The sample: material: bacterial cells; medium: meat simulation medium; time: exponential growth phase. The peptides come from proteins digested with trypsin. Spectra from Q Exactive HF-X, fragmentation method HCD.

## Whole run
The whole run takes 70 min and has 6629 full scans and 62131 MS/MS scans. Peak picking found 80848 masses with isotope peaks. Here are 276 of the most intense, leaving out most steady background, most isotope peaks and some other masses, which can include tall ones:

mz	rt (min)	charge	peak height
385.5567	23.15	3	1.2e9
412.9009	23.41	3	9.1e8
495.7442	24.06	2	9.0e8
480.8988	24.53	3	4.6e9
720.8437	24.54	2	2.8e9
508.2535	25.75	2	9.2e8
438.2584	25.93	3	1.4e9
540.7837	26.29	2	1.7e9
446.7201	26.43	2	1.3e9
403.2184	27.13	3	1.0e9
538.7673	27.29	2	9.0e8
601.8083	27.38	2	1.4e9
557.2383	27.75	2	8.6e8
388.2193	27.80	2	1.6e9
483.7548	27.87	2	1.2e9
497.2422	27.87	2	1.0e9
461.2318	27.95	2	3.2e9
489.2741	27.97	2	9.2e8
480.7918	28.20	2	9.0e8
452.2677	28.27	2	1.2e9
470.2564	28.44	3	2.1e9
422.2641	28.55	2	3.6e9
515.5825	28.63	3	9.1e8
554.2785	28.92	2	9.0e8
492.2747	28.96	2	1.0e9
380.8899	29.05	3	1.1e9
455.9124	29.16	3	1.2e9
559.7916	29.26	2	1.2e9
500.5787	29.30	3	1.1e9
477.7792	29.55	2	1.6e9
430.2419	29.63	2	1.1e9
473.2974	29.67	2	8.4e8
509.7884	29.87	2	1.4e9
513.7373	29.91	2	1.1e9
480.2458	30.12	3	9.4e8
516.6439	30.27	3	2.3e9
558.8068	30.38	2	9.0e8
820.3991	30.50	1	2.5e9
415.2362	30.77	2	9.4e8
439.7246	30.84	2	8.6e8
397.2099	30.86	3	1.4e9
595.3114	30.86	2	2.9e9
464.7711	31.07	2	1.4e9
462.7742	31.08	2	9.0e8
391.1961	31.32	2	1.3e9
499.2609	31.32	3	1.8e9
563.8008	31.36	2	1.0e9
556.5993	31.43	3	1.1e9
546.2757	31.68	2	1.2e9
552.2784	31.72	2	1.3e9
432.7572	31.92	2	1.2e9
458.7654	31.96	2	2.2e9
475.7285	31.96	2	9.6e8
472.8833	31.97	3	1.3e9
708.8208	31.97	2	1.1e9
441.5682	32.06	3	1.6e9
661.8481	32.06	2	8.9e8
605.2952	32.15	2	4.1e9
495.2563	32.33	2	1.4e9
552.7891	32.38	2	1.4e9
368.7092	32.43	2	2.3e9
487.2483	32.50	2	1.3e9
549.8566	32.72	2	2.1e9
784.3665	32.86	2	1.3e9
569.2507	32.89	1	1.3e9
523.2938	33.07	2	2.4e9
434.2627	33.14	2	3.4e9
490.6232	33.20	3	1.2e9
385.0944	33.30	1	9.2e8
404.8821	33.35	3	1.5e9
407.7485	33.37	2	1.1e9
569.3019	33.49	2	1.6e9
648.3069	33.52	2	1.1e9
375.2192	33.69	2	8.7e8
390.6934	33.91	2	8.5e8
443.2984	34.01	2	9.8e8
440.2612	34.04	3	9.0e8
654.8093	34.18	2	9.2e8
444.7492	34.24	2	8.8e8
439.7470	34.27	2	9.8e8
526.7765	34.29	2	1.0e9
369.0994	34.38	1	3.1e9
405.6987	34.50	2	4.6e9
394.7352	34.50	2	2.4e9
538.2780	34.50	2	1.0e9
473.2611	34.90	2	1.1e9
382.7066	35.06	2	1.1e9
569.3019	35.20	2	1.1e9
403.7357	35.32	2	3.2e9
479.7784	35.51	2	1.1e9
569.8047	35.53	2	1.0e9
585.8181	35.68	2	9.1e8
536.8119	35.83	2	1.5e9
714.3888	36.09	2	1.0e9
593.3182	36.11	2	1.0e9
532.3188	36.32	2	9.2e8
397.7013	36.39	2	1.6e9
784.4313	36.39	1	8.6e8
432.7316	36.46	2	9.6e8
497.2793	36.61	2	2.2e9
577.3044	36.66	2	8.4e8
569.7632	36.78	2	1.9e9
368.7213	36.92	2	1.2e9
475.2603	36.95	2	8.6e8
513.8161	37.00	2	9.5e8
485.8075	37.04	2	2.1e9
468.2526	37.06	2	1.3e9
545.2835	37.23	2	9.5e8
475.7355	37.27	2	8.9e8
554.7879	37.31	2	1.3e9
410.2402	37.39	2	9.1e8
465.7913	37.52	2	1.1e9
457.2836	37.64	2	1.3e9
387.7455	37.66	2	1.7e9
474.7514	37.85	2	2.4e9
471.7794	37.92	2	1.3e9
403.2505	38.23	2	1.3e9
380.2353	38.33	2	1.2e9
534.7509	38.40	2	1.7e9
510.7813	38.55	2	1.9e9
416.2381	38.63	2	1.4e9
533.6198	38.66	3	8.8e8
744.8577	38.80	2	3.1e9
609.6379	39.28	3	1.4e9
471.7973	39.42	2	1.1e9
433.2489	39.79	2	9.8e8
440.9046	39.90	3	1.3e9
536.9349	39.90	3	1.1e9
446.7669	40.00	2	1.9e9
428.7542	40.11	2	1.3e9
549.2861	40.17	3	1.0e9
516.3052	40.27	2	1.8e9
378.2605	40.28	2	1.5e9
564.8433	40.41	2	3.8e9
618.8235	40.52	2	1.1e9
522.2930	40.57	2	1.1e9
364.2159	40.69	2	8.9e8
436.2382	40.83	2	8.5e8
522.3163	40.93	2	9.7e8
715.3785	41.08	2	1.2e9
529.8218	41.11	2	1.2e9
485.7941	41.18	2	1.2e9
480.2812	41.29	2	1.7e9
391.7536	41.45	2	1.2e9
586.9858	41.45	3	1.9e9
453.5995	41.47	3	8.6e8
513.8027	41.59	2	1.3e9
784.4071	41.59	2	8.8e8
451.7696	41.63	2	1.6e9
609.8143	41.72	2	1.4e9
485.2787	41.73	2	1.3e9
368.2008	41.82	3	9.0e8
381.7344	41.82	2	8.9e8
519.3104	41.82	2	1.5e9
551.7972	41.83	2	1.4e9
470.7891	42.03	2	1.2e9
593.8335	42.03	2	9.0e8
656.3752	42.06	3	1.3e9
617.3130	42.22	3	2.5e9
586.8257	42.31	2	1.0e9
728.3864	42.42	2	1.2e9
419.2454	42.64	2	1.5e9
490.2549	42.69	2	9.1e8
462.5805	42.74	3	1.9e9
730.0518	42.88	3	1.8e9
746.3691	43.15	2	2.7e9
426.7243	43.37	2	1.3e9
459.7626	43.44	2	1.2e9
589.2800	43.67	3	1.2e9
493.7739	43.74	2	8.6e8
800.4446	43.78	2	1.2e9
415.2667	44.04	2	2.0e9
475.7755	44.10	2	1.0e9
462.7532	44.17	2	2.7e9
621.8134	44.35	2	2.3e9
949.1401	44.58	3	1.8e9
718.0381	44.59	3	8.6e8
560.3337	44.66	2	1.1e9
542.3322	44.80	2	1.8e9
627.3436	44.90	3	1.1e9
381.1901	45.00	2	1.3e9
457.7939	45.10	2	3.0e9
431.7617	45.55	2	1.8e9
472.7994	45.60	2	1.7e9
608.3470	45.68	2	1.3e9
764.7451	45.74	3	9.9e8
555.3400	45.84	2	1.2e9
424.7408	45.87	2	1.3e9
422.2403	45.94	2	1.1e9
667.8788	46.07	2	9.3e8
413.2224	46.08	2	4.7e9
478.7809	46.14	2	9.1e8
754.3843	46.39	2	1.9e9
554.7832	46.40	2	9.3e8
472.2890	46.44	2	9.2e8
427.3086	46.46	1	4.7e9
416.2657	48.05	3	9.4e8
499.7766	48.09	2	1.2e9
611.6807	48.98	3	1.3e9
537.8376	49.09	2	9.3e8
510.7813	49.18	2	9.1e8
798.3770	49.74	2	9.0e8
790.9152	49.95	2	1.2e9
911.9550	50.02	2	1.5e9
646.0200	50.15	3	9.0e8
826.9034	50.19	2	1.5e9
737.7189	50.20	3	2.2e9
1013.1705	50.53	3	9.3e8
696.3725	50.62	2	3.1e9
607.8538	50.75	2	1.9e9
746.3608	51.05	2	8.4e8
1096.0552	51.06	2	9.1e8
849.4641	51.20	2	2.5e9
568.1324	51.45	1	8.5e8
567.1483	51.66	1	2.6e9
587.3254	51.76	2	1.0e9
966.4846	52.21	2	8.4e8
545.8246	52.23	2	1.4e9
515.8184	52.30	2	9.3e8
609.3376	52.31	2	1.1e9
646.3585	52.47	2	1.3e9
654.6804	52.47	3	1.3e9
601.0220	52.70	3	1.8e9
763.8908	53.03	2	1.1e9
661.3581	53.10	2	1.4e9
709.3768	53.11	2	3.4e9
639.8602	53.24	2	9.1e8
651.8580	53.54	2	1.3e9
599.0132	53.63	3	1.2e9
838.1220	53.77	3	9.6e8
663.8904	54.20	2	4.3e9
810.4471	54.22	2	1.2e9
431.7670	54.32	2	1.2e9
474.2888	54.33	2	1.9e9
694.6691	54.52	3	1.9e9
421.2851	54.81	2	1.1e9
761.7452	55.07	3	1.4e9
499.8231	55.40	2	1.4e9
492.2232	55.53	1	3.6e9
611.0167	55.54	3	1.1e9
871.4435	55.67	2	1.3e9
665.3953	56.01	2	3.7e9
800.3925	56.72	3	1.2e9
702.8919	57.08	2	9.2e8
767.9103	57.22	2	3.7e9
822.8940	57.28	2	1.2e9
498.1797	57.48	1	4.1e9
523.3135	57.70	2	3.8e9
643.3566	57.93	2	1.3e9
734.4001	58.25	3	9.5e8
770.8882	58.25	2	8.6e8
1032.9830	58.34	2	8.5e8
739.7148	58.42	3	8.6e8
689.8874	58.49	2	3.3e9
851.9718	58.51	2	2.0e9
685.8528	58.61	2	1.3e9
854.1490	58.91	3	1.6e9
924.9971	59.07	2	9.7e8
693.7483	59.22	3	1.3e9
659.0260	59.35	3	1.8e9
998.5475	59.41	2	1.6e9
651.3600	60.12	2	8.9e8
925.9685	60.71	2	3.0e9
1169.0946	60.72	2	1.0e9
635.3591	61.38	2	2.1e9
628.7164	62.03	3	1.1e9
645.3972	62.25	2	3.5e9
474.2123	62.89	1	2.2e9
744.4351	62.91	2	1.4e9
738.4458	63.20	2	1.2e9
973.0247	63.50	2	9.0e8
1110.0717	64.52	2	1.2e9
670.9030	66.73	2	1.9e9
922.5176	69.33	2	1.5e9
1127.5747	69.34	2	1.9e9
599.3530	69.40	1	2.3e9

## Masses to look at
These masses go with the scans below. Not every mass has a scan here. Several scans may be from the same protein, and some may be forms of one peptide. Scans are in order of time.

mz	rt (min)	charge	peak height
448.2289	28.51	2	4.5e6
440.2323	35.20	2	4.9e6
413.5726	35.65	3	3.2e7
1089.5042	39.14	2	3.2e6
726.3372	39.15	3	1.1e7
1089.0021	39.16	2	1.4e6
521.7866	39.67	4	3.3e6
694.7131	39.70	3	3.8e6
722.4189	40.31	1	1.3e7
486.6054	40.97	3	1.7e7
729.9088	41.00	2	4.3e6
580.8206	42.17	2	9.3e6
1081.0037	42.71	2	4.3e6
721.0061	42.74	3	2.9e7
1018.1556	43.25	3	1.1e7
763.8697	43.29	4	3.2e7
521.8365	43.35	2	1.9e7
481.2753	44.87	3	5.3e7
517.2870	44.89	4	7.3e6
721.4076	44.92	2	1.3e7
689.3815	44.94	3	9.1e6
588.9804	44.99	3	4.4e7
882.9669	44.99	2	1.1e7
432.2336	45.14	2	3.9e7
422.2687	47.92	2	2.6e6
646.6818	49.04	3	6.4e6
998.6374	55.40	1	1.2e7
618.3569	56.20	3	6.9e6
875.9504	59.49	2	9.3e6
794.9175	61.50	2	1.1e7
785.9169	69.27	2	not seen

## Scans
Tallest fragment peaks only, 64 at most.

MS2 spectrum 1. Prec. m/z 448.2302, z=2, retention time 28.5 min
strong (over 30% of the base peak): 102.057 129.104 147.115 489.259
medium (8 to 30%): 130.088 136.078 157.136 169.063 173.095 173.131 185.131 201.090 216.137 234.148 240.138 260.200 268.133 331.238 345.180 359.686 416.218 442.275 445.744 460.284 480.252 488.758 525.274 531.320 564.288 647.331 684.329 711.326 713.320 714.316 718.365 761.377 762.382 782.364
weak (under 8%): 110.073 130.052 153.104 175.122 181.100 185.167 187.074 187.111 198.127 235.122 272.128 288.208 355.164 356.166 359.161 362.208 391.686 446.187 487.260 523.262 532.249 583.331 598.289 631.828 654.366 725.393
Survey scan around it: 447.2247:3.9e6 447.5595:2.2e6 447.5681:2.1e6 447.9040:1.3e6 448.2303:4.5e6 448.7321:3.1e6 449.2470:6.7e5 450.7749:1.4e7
Possible peptides:
  IAM[+15.9949]EM[+15.9949]LR	0.90
Protein: DNA gyrase subunit A (gyrA, A0AAW9K1X2)
Peak labels:
102.06 imm. E
157.14 a2+
718.37 y6-CH4SO+
647.33 y5-CH4SO+
782.36 y6+
185.13 b2+
711.33 y5+
564.29 y4+
359.69 y6-CH4SO++
288.21 y2+
356.17 y5++
391.69 y6++
175.12 y1+

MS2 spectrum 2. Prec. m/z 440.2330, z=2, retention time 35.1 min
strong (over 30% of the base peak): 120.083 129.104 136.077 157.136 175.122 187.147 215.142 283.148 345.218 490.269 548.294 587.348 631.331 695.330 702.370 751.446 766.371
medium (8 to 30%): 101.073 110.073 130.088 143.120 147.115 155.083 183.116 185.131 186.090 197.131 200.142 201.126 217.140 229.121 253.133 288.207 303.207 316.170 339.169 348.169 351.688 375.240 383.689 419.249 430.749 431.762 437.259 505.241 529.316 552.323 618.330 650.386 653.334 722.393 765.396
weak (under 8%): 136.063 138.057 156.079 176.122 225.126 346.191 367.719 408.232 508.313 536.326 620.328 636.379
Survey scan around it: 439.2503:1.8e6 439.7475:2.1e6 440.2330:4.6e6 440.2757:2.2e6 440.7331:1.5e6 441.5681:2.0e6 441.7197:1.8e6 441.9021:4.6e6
Relative to scan 1, this peptide measures about 15.99 Da lighter. The peaks in common include that scan's b2+, y1+ and y2+. Shifted by that mass, divided by the ion's charge: scan 1's y4+ to 548.29, y5+ to 695.33, y5++ to 348.17, y6+ to 766.37, y6++ to 383.69.
Possible peptides:
  IAM[+15.9949]EMLR	0.99
Protein: DNA gyrase subunit A (gyrA, A0AAW9K1X2)
Peak labels:
766.37 y6+
702.37 y6-CH4SO+
157.14 a2+
695.33 y5+
631.33 y5-CH4SO+
175.12 y1+
548.29 y4+
185.13 b2+
316.17 y5-CH4SO++
351.69 y6-CH4SO++
419.25 y3+
348.17 y5++
288.21 y2+
383.69 y6++
408.23 precursor-CH4SO++

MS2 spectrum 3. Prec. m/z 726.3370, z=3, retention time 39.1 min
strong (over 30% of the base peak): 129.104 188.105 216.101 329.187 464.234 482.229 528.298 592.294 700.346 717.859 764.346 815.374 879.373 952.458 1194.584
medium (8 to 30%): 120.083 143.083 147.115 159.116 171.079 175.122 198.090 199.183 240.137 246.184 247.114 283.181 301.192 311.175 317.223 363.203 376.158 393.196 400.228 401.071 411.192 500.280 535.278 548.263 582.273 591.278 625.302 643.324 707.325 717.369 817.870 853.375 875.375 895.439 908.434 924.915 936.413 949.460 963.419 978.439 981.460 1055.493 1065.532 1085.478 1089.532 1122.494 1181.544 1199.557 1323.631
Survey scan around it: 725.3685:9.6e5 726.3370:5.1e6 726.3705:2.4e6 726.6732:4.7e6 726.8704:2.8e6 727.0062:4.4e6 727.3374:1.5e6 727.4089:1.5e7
Possible peptides:
  NTLVDGHGNFGSVDGDGAAAM[+15.9949]R	0.99
Protein: DNA gyrase subunit A (gyrA, A0AAW9K1X2)
Peak labels:
879.37 y9+
216.10 b2+
592.29 y6+
764.35 y8+
188.11 a2+
815.37 y9-CH4SO+
464.23 y4+
329.19 b3+
700.35 y8-CH4SO+
528.30 y6-CH4SO+
311.18 b3-H2O+
1181.54 b12-H2O+
1199.56 b12+
175.12 y1+
393.20 y3+
924.92 y19++
707.33 y7+
981.46 y20++
591.28 b12-H2O++
198.09 b2-H2O+
535.28 y5+
143.08 internal AA
301.19 a3+
908.43 b9+
1055.49 b10+
875.38 y18++
978.44 y10+
120.08 imm. F
949.46 y20-CH4SO++
643.32 y7-CH4SO+
1122.49 y12+
817.87 y17++
Probably co-isolated: KEELGGNVFDSTR, 2+, precursor 726.37. Ions: y3+ 363.20, b4+ 500.28, y5+ 625.30, y8+ 895.44, y9+ 952.46, b10+ 1089.53, y11+ 1194.58, y12+ 1323.63

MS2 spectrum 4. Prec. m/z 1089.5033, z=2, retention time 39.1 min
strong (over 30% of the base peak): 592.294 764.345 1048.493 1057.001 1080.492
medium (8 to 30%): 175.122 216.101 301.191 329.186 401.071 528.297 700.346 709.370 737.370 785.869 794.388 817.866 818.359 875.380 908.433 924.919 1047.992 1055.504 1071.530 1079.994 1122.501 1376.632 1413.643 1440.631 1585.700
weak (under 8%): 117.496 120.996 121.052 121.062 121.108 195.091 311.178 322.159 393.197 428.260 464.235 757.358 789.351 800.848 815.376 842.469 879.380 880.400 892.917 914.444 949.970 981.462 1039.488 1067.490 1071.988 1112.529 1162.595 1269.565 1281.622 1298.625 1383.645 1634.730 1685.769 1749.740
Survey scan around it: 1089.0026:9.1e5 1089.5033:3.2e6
Possible peptides:
  NTLVDGHGNFGSVDGDGAAAM[+15.9949]R selected as M+1	0.99
Protein: DNA gyrase subunit A (gyrA, A0AAW9K1X2)
Peak labels:
1057.00 precursor-CH4SO++
1080.49 precursor-NH3++
592.29 y6+
764.35 y8+
1079.99 precursor-H2O++
329.19 b3+
737.37 b7+
528.30 y6-CH4SO+
700.35 y8-CH4SO+
216.10 b2+
1440.63 y15+
817.87 y17++
709.37 a7+
1413.64 b14+
1122.50 y12+
1585.70 b16+
1376.63 y15-CH4SO+
908.43 b9+
175.12 y1+
301.19 a3+
794.39 b8+
875.38 y18++
785.87 y17-CH4SO++
924.92 y19++
1055.50 b10+
789.35 y16++
879.38 y9+
311.18 b3-H2O+
393.20 y3+
892.92 b19++
981.46 y20++
1269.57 y13+
464.24 y4+
1749.74 y18+
428.26 b4+
1112.53 b11+
757.36 y16-CH4SO++
322.16 y2+
1634.73 y17+
195.09 internal GH
1281.62 b13-NH3+
1298.63 b13+
815.38 y9-CH4SO+
914.44 y10-CH4SO+

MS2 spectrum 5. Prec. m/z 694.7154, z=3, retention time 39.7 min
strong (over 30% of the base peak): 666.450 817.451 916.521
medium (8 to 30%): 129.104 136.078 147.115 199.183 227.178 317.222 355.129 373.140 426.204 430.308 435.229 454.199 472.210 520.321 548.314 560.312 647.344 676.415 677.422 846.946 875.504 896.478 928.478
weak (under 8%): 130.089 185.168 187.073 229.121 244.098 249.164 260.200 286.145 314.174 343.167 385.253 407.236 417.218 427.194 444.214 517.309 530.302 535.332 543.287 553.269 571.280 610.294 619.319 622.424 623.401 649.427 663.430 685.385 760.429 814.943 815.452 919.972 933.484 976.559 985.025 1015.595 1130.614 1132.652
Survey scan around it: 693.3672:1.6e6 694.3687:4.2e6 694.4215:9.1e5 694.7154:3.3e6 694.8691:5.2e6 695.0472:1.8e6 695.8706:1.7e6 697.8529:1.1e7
Possible peptides:
  ILYGM[+15.9949]NELGVTPDKPYKK	0.99
Protein: DNA gyrase subunit A (gyrA, A0AAW9K1X2)
Peak labels:
199.18 a2+
928.48 y16++
136.08 imm. Y
227.18 b2+
875.50 y7+
129.10 y1-H2O+
846.95 y15++
147.12 y1+
896.48 y16-CH4SO++
530.30 b5-CH4SO+
976.56 y8+
1132.65 y10+
535.33 y4+
619.32 y16+++
663.43 y5+
815.45 y15-CH4SO++ isotope
130.09 y1-NH3+
985.03 y17++
919.97 y16-NH3++
814.94 y15-CH4SO++
Probably co-isolated: EGADVVGISPTGTGK, 2+, precursor 694.36. Ions: b2+ 187.07, b4+ 373.14, b5+ 472.21, y6+ 560.31, b6+ 571.28, y7+ 647.34, y8+ 760.43, y9+ 817.45, y10+ 916.52, y11+ 1015.60, y12+ 1130.61

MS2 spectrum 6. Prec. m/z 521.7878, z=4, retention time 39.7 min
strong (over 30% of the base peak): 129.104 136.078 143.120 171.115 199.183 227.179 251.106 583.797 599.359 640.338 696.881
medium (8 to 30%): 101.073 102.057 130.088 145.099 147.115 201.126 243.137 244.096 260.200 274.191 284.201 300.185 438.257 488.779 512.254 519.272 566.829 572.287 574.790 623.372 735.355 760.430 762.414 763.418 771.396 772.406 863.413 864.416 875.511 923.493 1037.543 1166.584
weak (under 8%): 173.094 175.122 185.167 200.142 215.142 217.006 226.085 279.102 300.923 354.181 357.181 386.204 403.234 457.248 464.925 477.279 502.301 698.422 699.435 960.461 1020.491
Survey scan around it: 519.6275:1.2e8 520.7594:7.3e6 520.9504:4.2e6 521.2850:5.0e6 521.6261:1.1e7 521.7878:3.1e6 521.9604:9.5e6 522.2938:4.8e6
Possible peptides:
  ILYGM[+15.9949]NELGVTPDKPYKK selected as M+2	0.90
Protein: DNA gyrase subunit A (gyrA, A0AAW9K1X2)
Peak labels:
199.18 a2+
136.08 imm. Y
227.18 b2+
129.10 y1-H2O+
147.12 y1+
566.83 y10++
875.51 y7+
130.09 y1-NH3+
488.78 y8++
438.26 y7++
102.06 imm. E
623.37 y11++
357.18 internal NEL

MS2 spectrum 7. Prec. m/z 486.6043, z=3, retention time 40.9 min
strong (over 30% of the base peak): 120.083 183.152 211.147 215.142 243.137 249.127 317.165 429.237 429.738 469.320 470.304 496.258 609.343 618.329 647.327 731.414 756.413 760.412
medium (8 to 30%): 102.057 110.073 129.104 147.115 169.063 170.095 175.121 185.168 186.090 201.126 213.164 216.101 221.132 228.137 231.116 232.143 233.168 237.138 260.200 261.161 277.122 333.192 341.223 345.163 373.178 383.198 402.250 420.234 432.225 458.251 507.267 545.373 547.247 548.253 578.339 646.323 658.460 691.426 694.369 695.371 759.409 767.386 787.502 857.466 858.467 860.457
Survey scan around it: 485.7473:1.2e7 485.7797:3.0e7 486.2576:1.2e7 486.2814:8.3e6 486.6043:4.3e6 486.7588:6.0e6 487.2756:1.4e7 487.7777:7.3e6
Possible peptides:
  IVVHELPYM[+15.9949]VNK	0.99
Protein: DNA gyrase subunit A (gyrA, A0AAW9K1X2)
Peak labels:
496.26 y8-H2O++
185.17 a2+
129.10 y1-H2O+
147.12 y1+
767.39 y6+
261.16 y2+
578.34 b5+
432.23 y7-NH3++
110.07 imm. H
213.16 b2+
507.27 y4+
691.43 b6+
102.06 imm. E
Probably co-isolated: GGTFLYSAR, 2+, precursor 486.26. Ions: y1+ 175.12, b3+ 216.10, y3+ 333.19, y5+ 609.34, y6+ 756.41, y7+ 857.47

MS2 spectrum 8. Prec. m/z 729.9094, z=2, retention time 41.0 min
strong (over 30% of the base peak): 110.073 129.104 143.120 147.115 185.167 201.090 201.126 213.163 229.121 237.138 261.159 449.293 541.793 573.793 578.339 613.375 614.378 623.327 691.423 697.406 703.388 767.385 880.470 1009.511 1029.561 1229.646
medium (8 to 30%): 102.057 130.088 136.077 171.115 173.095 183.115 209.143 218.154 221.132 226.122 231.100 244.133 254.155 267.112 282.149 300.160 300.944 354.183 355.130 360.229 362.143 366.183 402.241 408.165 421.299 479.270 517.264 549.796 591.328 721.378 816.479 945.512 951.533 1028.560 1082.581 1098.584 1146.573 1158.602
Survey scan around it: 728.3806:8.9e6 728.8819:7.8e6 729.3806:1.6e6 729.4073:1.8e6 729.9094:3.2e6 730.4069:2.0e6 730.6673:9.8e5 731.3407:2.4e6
Possible peptides:
  IVVHELPYM[+15.9949]VNK selected as M+1	0.99
Protein: DNA gyrase subunit A (gyrA, A0AAW9K1X2)
Peak labels:
573.79 y9++
213.16 b2+
767.39 y6+
129.10 y1-H2O+
697.41 precursor-CH4SO++
691.42 b6+
1009.51 y8+
578.34 b5+
110.07 imm. H
147.12 y1+
623.33 y10++
261.16 y2+
185.17 a2+
880.47 y7+
449.29 b4+
237.14 internal VH
703.39 y6-CH4SO+
541.79 y9-CH4SO++
366.18 internal VHE
1146.57 y9+
267.11 internal HE
421.30 a4+
102.06 imm. E
360.23 y3+
945.51 y8-CH4SO+
244.13 y2-NH3+
1098.58 b9+
591.33 y10-CH4SO++
130.09 y1-NH3+
479.27 internal VHEL
136.08 imm. Y
1082.58 y9-CH4SO+
408.17 internal PYM[+15.9949]
549.80 b9++
209.14 internal VH-CO

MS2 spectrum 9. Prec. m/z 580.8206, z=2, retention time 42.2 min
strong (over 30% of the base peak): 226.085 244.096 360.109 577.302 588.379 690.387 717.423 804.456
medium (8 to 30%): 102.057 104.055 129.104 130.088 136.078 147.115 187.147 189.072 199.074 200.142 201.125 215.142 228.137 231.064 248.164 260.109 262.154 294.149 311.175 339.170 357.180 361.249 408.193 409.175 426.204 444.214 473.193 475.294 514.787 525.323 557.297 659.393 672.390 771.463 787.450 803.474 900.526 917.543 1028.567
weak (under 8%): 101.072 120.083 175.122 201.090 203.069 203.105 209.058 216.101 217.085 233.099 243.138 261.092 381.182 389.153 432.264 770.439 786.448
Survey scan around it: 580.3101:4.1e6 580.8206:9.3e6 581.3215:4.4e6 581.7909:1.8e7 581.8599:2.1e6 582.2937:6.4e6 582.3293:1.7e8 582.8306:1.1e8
Possible peptides:
  ENISEINLTK	0.99
Protein: DNA gyrase subunit A (gyrA, A0AAW9K1X2)
Peak labels:
804.46 y7+
244.10 b2+
226.09 b2-H2O+
588.38 y5+
717.42 y6+
475.29 y4+
147.12 y1+
917.54 y8+
248.16 y2+
129.10 y1-H2O+
102.06 a1+
199.07 internal SE-H2O
130.09 y1-NH3+
339.17 b3-H2O+
357.18 b3+
228.14 internal NI
361.25 y3+
215.14 internal LT
426.20 b4-H2O+
200.14 internal NI-CO
187.15 internal LT-CO
201.13 internal IS
444.21 b4+
217.09 internal SE
243.14 internal EI
216.10 a2+
786.45 y7-H2O+
Probably co-isolated: DDELITVDSR, 2+, precursor 581.79. Ions: y1+ 175.12, b2+ 231.06, y2+ 262.15, b3+ 360.11, b4+ 473.19, y5+ 577.30, y6+ 690.39, y7+ 803.47

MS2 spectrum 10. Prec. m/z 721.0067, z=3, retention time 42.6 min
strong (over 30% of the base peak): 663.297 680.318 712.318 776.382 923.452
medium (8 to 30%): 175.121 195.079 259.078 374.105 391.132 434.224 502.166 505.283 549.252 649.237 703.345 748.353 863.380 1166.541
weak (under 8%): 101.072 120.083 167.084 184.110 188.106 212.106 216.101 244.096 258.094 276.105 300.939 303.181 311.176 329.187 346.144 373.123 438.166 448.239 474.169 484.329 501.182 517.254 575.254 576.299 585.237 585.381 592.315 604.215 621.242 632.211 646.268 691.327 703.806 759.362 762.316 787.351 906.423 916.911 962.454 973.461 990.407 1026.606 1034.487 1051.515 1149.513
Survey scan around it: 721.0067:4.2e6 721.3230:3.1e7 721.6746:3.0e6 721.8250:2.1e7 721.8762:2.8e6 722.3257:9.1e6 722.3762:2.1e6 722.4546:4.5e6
Against scan 3, this peptide measures about 15.99 Da lighter. The peaks in common include scan 3's b2+, b3+ and y1+. Moved by the same mass: that scan's y4+ to 448.24, y6+ to 576.30, y7+ to 691.33, y8+ to 748.35, y9+ to 863.38.
Possible peptides:
  NTLVDGHGNFGSVDGDGAAAMR	0.90
Protein: DNA gyrase subunit A (gyrA, A0AAW9K1X2)
Peak labels:
776.38 b8-H2O+
175.12 y1+
863.38 y9+
748.35 y8+
576.30 y6+
216.10 b2+
188.11 a2+
973.46 y20++
448.24 y4+
329.19 b3+
916.91 y19++
691.33 y7+
962.45 y10+
311.18 b3-H2O+
120.08 imm. F
Probably co-isolated: QM[+15.9949]DQFLNDMQR, 2+, precursor 721.33. Ions: b2+ 276.11, y2+ 303.18, b3+ 391.13, y3+ 434.22, y4+ 549.25, y5+ 663.30, y7+ 923.45, y8+ 1051.52, y9+ 1166.54

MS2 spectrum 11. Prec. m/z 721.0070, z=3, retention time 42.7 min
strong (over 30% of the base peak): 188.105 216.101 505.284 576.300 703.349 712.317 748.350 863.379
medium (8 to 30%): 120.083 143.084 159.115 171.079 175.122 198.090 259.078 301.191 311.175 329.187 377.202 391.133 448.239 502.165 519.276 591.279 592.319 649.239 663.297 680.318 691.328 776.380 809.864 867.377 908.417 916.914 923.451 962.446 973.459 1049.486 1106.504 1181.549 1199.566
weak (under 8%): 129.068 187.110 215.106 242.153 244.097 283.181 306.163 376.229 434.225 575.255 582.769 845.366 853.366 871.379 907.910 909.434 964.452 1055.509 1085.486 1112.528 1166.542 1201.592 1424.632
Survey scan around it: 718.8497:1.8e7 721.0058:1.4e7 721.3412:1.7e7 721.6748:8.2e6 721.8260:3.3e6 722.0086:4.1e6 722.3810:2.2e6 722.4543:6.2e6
The same precursor as scan 10 and at about the same time. Shared peaks include scan 10's y4+, y6+, y7+, y8+, y9+, y10+, y19++ and y20++.
Possible peptides:
  NTLVDGHGNFGSVDGDGAAAMR	0.99
Protein: DNA gyrase subunit A (gyrA, A0AAW9K1X2)
Peak labels:
863.38 y9+
748.35 y8+
576.30 y6+
216.10 b2+
188.11 a2+
448.24 y4+
329.19 b3+
973.46 y20++
916.91 y19++
691.33 y7+
311.18 b3-H2O+
776.38 b8-H2O+
175.12 y1+
1181.55 b12-H2O+
962.45 y10+
198.09 b2-H2O+
143.08 internal AA
1106.50 y12+
377.20 y3+
867.38 y18++
1199.57 b12+
120.08 imm. F
1049.49 y11+
519.28 y5+
301.19 a3+
809.86 y17++
159.12 internal SV-CO
591.28 b12-H2O++
1424.63 y15+
845.37 y9-H2O+
964.45 y20-H2O++
306.16 y2+
1055.51 b10+
187.11 internal SV
907.91 y19-H2O++
1112.53 b11+
215.11 internal VD
129.07 internal GA
244.10 internal DGA
Probably co-isolated: QM[+15.9949]DQFLNDMQR, 2+, precursor 721.33. Ions: b3+ 391.13, y3+ 434.23, y5+ 663.30, y7+ 923.45, y9+ 1166.54

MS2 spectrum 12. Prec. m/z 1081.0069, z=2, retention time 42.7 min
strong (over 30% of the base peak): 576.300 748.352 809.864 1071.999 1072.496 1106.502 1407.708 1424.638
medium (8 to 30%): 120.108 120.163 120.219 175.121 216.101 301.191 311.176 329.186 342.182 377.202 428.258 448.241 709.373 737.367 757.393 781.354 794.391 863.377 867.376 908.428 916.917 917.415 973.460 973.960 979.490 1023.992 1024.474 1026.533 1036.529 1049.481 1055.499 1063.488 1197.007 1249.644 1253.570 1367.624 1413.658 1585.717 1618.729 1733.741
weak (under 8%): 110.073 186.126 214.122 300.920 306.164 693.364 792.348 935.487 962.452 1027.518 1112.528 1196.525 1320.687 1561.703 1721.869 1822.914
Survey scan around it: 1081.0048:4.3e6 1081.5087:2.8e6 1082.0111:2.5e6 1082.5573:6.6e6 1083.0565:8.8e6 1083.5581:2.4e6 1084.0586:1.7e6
Same neutral mass as scan 11, at another charge and at about the same time. The peaks in common include that scan's y10+, y11+, y12+, y15+, y17++, y18++, y19++ and y20++.
Possible peptides:
  NTLVDGHGNFGSVDGDGAAAMR	0.99
Protein: DNA gyrase subunit A (gyrA, A0AAW9K1X2)
Peak labels:
1072.50 precursor-NH3++
576.30 y6+
748.35 y8+
1424.64 y15+
1072.00 precursor-H2O++
809.86 y17++
1106.50 y12+
329.19 b3+
737.37 b7+
709.37 a7+
216.10 b2+
781.35 y16++
175.12 y1+
973.96 y20++ isotope
863.38 y9+
917.42 y19++ isotope
1253.57 y13+
867.38 y18++
1413.66 b14+
1055.50 b10+
908.43 b9+
794.39 b8+
1733.74 y18+
973.46 y20++
916.92 y19++
1585.72 b16+
377.20 y3+
1049.48 y11+
1367.62 y14+
1618.73 y17+
311.18 b3-H2O+
301.19 a3+
428.26 b4+
448.24 y4+
1023.99 y21++
962.45 y10+
306.16 y2+
214.12 internal AAA
1561.70 y16+
110.07 imm. H
1112.53 b11+

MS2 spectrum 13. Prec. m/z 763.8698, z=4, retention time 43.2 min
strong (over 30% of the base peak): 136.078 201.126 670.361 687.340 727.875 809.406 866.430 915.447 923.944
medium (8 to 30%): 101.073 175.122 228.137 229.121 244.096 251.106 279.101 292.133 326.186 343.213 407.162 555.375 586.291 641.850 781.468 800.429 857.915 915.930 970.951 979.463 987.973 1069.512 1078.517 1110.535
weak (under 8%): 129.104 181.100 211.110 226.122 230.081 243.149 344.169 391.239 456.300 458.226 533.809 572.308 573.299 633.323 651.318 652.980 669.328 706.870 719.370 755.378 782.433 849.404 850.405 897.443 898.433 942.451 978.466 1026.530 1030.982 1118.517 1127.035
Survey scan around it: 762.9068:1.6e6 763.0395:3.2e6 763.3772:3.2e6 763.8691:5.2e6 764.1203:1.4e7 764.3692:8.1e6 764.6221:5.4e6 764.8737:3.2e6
Possible peptides:
  DINKDTIDYQDNYDGSEREPEVLPAR	0.99
Protein: DNA gyrase subunit A (gyrA, A0AAW9K1X2)
Peak labels:
136.08 imm. Y
727.88 y13++
670.36 y12++
915.45 b8+
201.13 a2+
923.94 y16++
809.41 y14++
866.43 y15++
687.34 b6+
979.46 y17-NH3++
229.12 b2+
987.97 y17++
800.43 b7+
251.11 internal DY-CO
343.21 y3+
292.13 internal YQ
586.29 b5+
101.07 imm. Q
781.47 y7+
555.38 y5+
228.14 internal IN
175.12 y1+
857.92 y15-NH3++
244.10 internal QD
1069.51 y18++
1078.52 b9+
279.10 internal DY
641.85 y11++
407.16 internal DYQ
326.19 y3-NH3+
243.15 internal NK
456.30 y4+
669.33 b6-H2O+
458.23 b8++
533.81 y9++
1118.52 y19-NH3++
230.08 internal DN
391.24 y7++
897.44 b8-H2O+
898.43 b8-NH3+
211.11 b2-H2O+

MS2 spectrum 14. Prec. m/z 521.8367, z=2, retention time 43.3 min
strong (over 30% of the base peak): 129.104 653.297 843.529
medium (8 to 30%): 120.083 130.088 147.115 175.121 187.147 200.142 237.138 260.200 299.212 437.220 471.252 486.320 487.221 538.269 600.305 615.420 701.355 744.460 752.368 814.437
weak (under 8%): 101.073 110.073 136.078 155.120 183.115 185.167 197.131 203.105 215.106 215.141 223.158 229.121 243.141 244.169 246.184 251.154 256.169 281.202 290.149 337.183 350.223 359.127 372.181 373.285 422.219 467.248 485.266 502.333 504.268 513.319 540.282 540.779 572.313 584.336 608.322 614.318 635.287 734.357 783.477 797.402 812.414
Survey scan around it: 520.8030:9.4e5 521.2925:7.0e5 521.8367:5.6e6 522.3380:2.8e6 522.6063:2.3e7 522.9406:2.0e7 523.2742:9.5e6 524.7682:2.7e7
Possible peptides:
  AKVEIEILK	0.99
Protein: DNA gyrase subunit A (gyrA, A0AAW9K1X2)
Peak labels:
129.10 y1-H2O+
843.53 y7+
200.14 b2+
744.46 y6+
147.12 y1+
260.20 y2+
486.32 y8++
471.25 internal VEIE
130.09 y1-NH3+
615.42 y5+
299.21 b3+
373.29 y3+
783.48 b7+
183.12 b2-NH3+
485.27 internal EIEI
281.20 b3-H2O+
502.33 y4+
372.18 internal EIE
513.32 precursor-NH3++
Probably co-isolated: TIKNDEIVDTFDR, 3+, precursor 522.61. Ions: y1+ 175.12, b2+ 215.14, y2+ 290.15, y3+ 437.22, y4+ 538.27, b5+ 572.31, y5+ 653.30, b6+ 701.36, y6+ 752.37, b7+ 814.44

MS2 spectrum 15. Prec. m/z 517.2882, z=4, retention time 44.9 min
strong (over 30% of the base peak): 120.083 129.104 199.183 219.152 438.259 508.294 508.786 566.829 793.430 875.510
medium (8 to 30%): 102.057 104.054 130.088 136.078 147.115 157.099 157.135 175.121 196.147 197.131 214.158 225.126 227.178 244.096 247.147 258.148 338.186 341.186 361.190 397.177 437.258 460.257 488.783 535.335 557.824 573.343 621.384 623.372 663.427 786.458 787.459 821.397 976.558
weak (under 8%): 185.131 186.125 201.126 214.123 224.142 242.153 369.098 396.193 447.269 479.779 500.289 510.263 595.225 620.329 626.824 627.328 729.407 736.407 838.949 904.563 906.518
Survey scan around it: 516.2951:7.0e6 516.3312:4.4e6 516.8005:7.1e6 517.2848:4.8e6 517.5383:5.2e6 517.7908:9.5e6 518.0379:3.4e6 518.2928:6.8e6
Against scan 5, the neutral mass is about 16.00 Da lighter. Shared peaks include that scan's b2+, y1+, y4+, y5+, y7+ and y8+. Shifted by that mass, divided by the ion's charge: that scan's y15++ to 838.95.
Possible peptides:
  ILYGMNELGVTPDKPYKK	0.99
Protein: DNA gyrase subunit A (gyrA, A0AAW9K1X2)
Peak labels:
566.83 y10++
129.10 y1-H2O+
438.26 y7++
875.51 y7+
199.18 a2+
488.78 y8++
136.08 imm. Y
227.18 b2+
147.12 y1+
623.37 y11++
102.06 imm. E
258.15 internal GVT
821.40 b7+
535.34 y4+
976.56 y8+
130.09 y1-NH3+
663.43 y5+
104.05 imm. M
341.19 internal PDK
557.82 y10-H2O++
447.27 b4+
838.95 y15++
736.41 y13-NH3++
479.78 y8-H2O++
729.41 internal PDKPYK

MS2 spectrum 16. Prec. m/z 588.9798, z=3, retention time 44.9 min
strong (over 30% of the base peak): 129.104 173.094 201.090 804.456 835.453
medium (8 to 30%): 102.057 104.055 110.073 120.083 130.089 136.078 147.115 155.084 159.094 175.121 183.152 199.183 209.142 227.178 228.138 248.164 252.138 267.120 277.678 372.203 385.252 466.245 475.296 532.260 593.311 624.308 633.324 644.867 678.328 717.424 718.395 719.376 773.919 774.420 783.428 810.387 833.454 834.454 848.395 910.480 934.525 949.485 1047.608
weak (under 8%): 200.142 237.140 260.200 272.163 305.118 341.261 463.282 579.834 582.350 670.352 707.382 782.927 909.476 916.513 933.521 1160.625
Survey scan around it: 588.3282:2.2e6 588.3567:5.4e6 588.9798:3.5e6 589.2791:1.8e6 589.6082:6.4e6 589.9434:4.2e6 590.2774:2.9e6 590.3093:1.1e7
Compared with scan 9, the neutral mass is about 604.29 Da heavier. Shared peaks include scan 9's y1+, y2+, y4+, y6+ and y7+. Shifted by that mass: scan 9's b2+ to 848.40 (b7+ here).
Possible peptides:
  AEEFKENISEINLTK	0.99
Protein: DNA gyrase subunit A (gyrA, A0AAW9K1X2)
Peak labels:
129.10 y1-H2O+
173.09 a2+
804.46 y7+
201.09 b2+
120.08 imm. F
102.06 imm. E
147.12 y1+
848.40 b7+
774.42 y13-NH3++
718.40 y12++
717.42 y6+
248.16 y2+
130.09 y1-NH3+
644.87 y11++
475.30 y4+
783.43 y13++ isotope
773.92 y13-H2O++
782.93 y13++
1160.63 y10+

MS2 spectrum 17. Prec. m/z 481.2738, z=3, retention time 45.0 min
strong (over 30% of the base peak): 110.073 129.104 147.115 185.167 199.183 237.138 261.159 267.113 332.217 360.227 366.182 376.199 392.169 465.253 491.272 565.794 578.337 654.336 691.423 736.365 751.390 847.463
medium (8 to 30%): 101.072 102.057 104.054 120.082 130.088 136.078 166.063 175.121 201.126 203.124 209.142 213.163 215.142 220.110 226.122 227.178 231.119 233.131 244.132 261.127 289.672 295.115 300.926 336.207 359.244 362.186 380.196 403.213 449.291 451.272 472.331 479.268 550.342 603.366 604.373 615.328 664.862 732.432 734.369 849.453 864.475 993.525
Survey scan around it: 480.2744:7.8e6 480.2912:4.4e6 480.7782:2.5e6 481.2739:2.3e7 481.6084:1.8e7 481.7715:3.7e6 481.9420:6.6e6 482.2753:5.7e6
Compared with scan 7, this peptide measures about 15.99 Da lighter. Shared peaks include scan 7's b2+, b5+, b6+, y1+ and y2+. Shifted by that mass: that scan's y4+ to 491.27, y6+ to 751.39.
Possible peptides:
  IVVHELPYMVNK	0.99
Protein: DNA gyrase subunit A (gyrA, A0AAW9K1X2)
Peak labels:
578.34 b5+
751.39 y6+
261.16 y2+
185.17 a2+
691.42 b6+
491.27 y4+
129.10 y1-H2O+
565.79 y9++
376.20 y6++
366.18 internal VHE
237.14 internal VH
654.34 y5+
360.23 y3+
110.07 imm. H
267.11 internal HE
147.12 y1+
465.25 internal VVHE
392.17 internal PYM
213.16 b2+
136.08 imm. Y
993.53 y8+
261.13 internal PY
479.27 internal VHEL
233.13 internal PY-CO
864.48 y7+
244.13 y2-NH3+
104.05 imm. M
449.29 b4+
615.33 y10++
550.34 a5+
289.67 b5++
380.20 internal HEL
336.21 internal VVH
130.09 y1-NH3+
295.12 internal YM
102.06 imm. E
664.86 y11++
362.19 internal HEL-H2O
203.12 internal MV-CO
231.12 internal MV
209.14 internal VH-CO
734.37 y6-NH3+

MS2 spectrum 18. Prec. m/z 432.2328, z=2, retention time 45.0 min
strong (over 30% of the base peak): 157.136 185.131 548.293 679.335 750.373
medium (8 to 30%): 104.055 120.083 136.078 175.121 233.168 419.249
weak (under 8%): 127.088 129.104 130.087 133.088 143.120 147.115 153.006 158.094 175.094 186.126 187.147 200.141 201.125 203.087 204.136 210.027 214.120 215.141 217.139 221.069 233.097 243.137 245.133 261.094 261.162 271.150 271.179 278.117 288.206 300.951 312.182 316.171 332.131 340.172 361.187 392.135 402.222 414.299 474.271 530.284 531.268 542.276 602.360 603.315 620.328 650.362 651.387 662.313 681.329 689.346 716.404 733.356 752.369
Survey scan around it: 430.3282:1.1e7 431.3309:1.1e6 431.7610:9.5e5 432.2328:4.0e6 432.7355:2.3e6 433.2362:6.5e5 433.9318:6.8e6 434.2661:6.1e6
Relative to scan 2, the neutral mass is about 16.00 Da lighter. The peaks in common include scan 2's b2+, y1+, y2+, y3+ and y4+. Shifted by that mass, divided by the ion's charge: that scan's y5+ to 679.34, y5++ to 340.17, y6+ to 750.37.
Possible peptides:
  IAMEMLR	0.99
Protein: DNA gyrase subunit A (gyrA, A0AAW9K1X2)
Peak labels:
679.34 y5+
750.37 y6+
157.14 a2+
185.13 b2+
548.29 y4+
419.25 y3+
175.12 y1+
104.06 imm. M
261.09 internal ME
271.18 y2-NH3+
233.10 internal ME-CO
175.09 internal AM-CO
689.35 b6+
392.14 internal MEM
402.22 y3-NH3+
288.21 y2+
217.14 internal ML-CO
340.17 y5++
332.13 internal AME
203.09 internal AM
158.09 y1-NH3+
530.28 y4-H2O+
245.13 internal ML
316.17 b3+
662.31 y5-NH3+
531.27 y4-NH3+

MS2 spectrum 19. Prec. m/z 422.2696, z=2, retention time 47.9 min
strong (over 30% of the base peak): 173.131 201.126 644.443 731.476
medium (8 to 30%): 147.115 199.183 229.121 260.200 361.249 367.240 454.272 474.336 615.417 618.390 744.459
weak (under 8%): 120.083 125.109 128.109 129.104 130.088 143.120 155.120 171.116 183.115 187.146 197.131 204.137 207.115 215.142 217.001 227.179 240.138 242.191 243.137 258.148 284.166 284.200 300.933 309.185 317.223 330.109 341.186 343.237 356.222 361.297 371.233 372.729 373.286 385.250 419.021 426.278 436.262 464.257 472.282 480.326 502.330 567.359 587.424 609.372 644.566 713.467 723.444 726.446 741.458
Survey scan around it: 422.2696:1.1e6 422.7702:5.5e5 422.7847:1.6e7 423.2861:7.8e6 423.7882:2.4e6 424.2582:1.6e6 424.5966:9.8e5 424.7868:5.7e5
Possible peptides:
  VEIEILK	0.50
  VEIELLK	0.50
These differ only by I and L, which have the same mass.
Protein: DNA gyrase subunit A (gyrA, A0AAW9K1X2)
Peak labels for the leading candidate:
201.13 a2+
260.20 y2+
615.42 y5+
147.12 y1+
744.46 y6+
229.12 b2+
129.10 y1-H2O+
130.09 y1-NH3+
356.22 internal IEI
373.29 y3+
502.33 y4+
726.45 y6-H2O+
372.73 y6++
242.19 y2-H2O+
Probably co-isolated: LSGLITIK, 2+, precursor 422.79. Ions: b3+ 258.15, y3+ 361.25, b4+ 371.23, y4+ 474.34, y5+ 587.42, y6+ 644.44, y7+ 731.48

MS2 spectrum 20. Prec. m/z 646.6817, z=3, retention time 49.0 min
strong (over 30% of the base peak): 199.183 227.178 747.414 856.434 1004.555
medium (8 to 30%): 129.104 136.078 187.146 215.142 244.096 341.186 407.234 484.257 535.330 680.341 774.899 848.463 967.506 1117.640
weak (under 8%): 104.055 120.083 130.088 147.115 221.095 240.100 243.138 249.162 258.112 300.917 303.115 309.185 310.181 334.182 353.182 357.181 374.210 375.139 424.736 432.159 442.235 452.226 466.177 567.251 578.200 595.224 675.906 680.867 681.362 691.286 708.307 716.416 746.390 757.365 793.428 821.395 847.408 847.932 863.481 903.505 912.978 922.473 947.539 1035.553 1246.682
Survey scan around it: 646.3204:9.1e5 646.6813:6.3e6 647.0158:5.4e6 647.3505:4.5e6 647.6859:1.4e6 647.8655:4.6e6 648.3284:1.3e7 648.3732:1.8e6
Against scan 15, this peptide measures about 128.10 Da lighter. Recurring here: scan 15's b2+, b7+ and y1+. Moved by the same mass, divided by the ion's charge: that scan's y4+ to 407.23 (y3+ here), y5+ to 535.33 (y4+ here), y7+ to 747.41 (y6+ here), y7++ to 374.21 (y6++ here), y8+ to 848.46 (y7+ here).
Possible peptides:
  ILYGMNELGVTPDKPYK	0.99
Protein: DNA gyrase subunit A (gyrA, A0AAW9K1X2)
Peak labels:
199.18 a2+
227.18 b2+
1004.56 y9+
747.41 y6+
856.43 y15++
848.46 y7+
136.08 imm. Y
407.23 y3+
215.14 internal EL-CO
535.33 y4+
774.90 y14++
1117.64 y10+
341.19 internal PDK
129.10 y1-H2O+
244.10 internal NE
912.98 y16++
147.12 y1+
442.24 internal TPDK
746.39 y13++
104.06 imm. M
357.18 internal NEL
947.54 y8+
221.10 internal YG
680.87 y12++
1246.68 y11+
432.16 internal GMNE
821.40 b7+
310.18 y2+
375.14 internal MNE
334.18 internal LYG
374.21 y6++
243.14 internal EL
130.09 y1-NH3+
424.74 y7++
303.12 internal GMN

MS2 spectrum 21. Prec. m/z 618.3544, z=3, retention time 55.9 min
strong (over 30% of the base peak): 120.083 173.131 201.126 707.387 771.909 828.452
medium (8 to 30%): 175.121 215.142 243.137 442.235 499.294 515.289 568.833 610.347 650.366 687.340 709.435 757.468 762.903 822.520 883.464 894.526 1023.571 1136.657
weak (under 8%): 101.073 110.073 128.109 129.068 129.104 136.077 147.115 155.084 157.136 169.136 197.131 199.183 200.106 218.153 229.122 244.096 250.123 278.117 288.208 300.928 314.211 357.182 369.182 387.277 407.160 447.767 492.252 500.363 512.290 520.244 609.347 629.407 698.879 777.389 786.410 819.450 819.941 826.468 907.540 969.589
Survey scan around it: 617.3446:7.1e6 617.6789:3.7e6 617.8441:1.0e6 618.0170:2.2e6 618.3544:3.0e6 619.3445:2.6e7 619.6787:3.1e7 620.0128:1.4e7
Possible peptides:
  SILTHYLEHQEIVIR selected as M+2	0.99
Protein: a variant or close relative of DNA gyrase subunit A (gyrA, A0AAW9K1X2)
Peak labels:
173.13 a2+
201.13 b2+
1023.57 y8+
894.53 y7+
650.37 y10++
757.47 y6+
1136.66 y9+
175.12 y1+
215.14 internal LT
568.83 y9++
243.14 internal LE
447.77 y7++
629.41 y5+
500.36 y4+
387.28 y3+
136.08 imm. Y
512.29 y8++
197.13 internal LT-H2O
314.21 b3+
101.07 imm. Q
110.07 imm. H
288.21 y2+

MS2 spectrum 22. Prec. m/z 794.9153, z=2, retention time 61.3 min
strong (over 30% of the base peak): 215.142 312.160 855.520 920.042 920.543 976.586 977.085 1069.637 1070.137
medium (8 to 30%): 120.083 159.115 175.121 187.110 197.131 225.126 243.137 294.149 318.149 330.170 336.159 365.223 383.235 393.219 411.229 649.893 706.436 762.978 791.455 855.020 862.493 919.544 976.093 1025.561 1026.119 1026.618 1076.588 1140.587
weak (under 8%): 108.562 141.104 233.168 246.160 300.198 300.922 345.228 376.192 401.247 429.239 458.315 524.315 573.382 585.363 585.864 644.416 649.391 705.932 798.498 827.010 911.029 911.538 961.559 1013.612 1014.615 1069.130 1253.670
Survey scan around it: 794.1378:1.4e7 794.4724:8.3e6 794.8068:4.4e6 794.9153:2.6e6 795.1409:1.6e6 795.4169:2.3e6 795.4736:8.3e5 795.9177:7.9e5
Possible peptides:
  TSFLDYAM[+15.9949]SVIVAR	0.90
Protein: DNA gyrase subunit A (gyrA, A0AAW9K1X2)
Peak labels:
120.08 imm. F
318.15 b3-H2O+
1140.59 y10+
175.12 y1+
862.49 y8+
1025.56 y9+
336.16 b3+
1076.59 y10-CH4SO+
791.46 y7+
345.23 y3+
644.42 y6+
798.50 y8-CH4SO+
458.32 y4+
1253.67 y11+
961.56 y9-CH4SO+
246.16 y2+

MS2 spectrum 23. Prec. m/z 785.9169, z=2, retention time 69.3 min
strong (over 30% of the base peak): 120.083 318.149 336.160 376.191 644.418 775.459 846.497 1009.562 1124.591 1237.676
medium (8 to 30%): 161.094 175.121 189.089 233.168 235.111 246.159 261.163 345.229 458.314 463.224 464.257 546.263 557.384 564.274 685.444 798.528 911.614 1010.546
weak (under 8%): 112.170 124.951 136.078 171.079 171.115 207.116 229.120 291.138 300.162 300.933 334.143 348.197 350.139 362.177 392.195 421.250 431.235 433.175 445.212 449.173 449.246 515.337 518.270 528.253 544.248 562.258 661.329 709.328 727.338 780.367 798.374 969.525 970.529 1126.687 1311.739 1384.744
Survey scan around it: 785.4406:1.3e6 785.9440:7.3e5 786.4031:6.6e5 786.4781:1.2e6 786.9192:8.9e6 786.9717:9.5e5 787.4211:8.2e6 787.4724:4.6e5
Possible peptides: no confident match

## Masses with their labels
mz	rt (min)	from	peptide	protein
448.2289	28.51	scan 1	IAM[+15.9949]EM[+15.9949]LR	gyrA
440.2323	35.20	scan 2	IAM[+15.9949]EMLR	gyrA
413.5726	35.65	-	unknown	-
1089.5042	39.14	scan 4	NTLVDGHGNFGSVDGDGAAAM[+15.9949]R selected as M+1	gyrA
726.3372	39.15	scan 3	NTLVDGHGNFGSVDGDGAAAM[+15.9949]R	gyrA
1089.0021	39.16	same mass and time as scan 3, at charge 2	NTLVDGHGNFGSVDGDGAAAM[+15.9949]R	gyrA
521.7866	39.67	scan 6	ILYGM[+15.9949]NELGVTPDKPYKK selected as M+2	gyrA
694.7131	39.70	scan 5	ILYGM[+15.9949]NELGVTPDKPYKK	gyrA
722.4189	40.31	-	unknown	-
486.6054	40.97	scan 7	IVVHELPYM[+15.9949]VNK	gyrA
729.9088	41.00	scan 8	IVVHELPYM[+15.9949]VNK selected as M+1	gyrA
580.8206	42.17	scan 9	ENISEINLTK	gyrA
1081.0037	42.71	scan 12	NTLVDGHGNFGSVDGDGAAAMR	gyrA
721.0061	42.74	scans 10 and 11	NTLVDGHGNFGSVDGDGAAAMR	gyrA
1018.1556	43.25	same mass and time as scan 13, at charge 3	DINKDTIDYQDNYDGSEREPEVLPAR	gyrA
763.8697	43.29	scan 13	DINKDTIDYQDNYDGSEREPEVLPAR	gyrA
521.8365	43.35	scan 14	AKVEIEILK	gyrA
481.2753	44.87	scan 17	IVVHELPYMVNK	gyrA
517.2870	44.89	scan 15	ILYGMNELGVTPDKPYKK	gyrA
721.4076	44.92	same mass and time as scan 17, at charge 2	IVVHELPYMVNK	gyrA
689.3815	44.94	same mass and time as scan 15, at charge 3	ILYGMNELGVTPDKPYKK	gyrA
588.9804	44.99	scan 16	AEEFKENISEINLTK	gyrA
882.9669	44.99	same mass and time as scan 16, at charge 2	AEEFKENISEINLTK	gyrA
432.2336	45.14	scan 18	IAMEMLR	gyrA
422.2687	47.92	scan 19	VEIEILK (I or L uncertain)	gyrA
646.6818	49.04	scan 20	ILYGMNELGVTPDKPYK	gyrA
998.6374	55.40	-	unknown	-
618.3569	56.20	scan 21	SILTHYLEHQEIVIR selected as M+2	a variant or close relative of gyrA
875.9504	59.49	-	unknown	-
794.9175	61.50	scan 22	TSFLDYAM[+15.9949]SVIVAR	gyrA
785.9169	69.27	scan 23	unknown	-

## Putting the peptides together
- Scans 1, 2, 3, 4, 5, 6, 7, 8, 9, 10, 11, 12, 13, 14, 15, 16, 17, 18, 19, 20, 21 and 22: 12 peptides of DNA gyrase subunit A (gyrA, A0AAW9K1X2) or of its close relatives.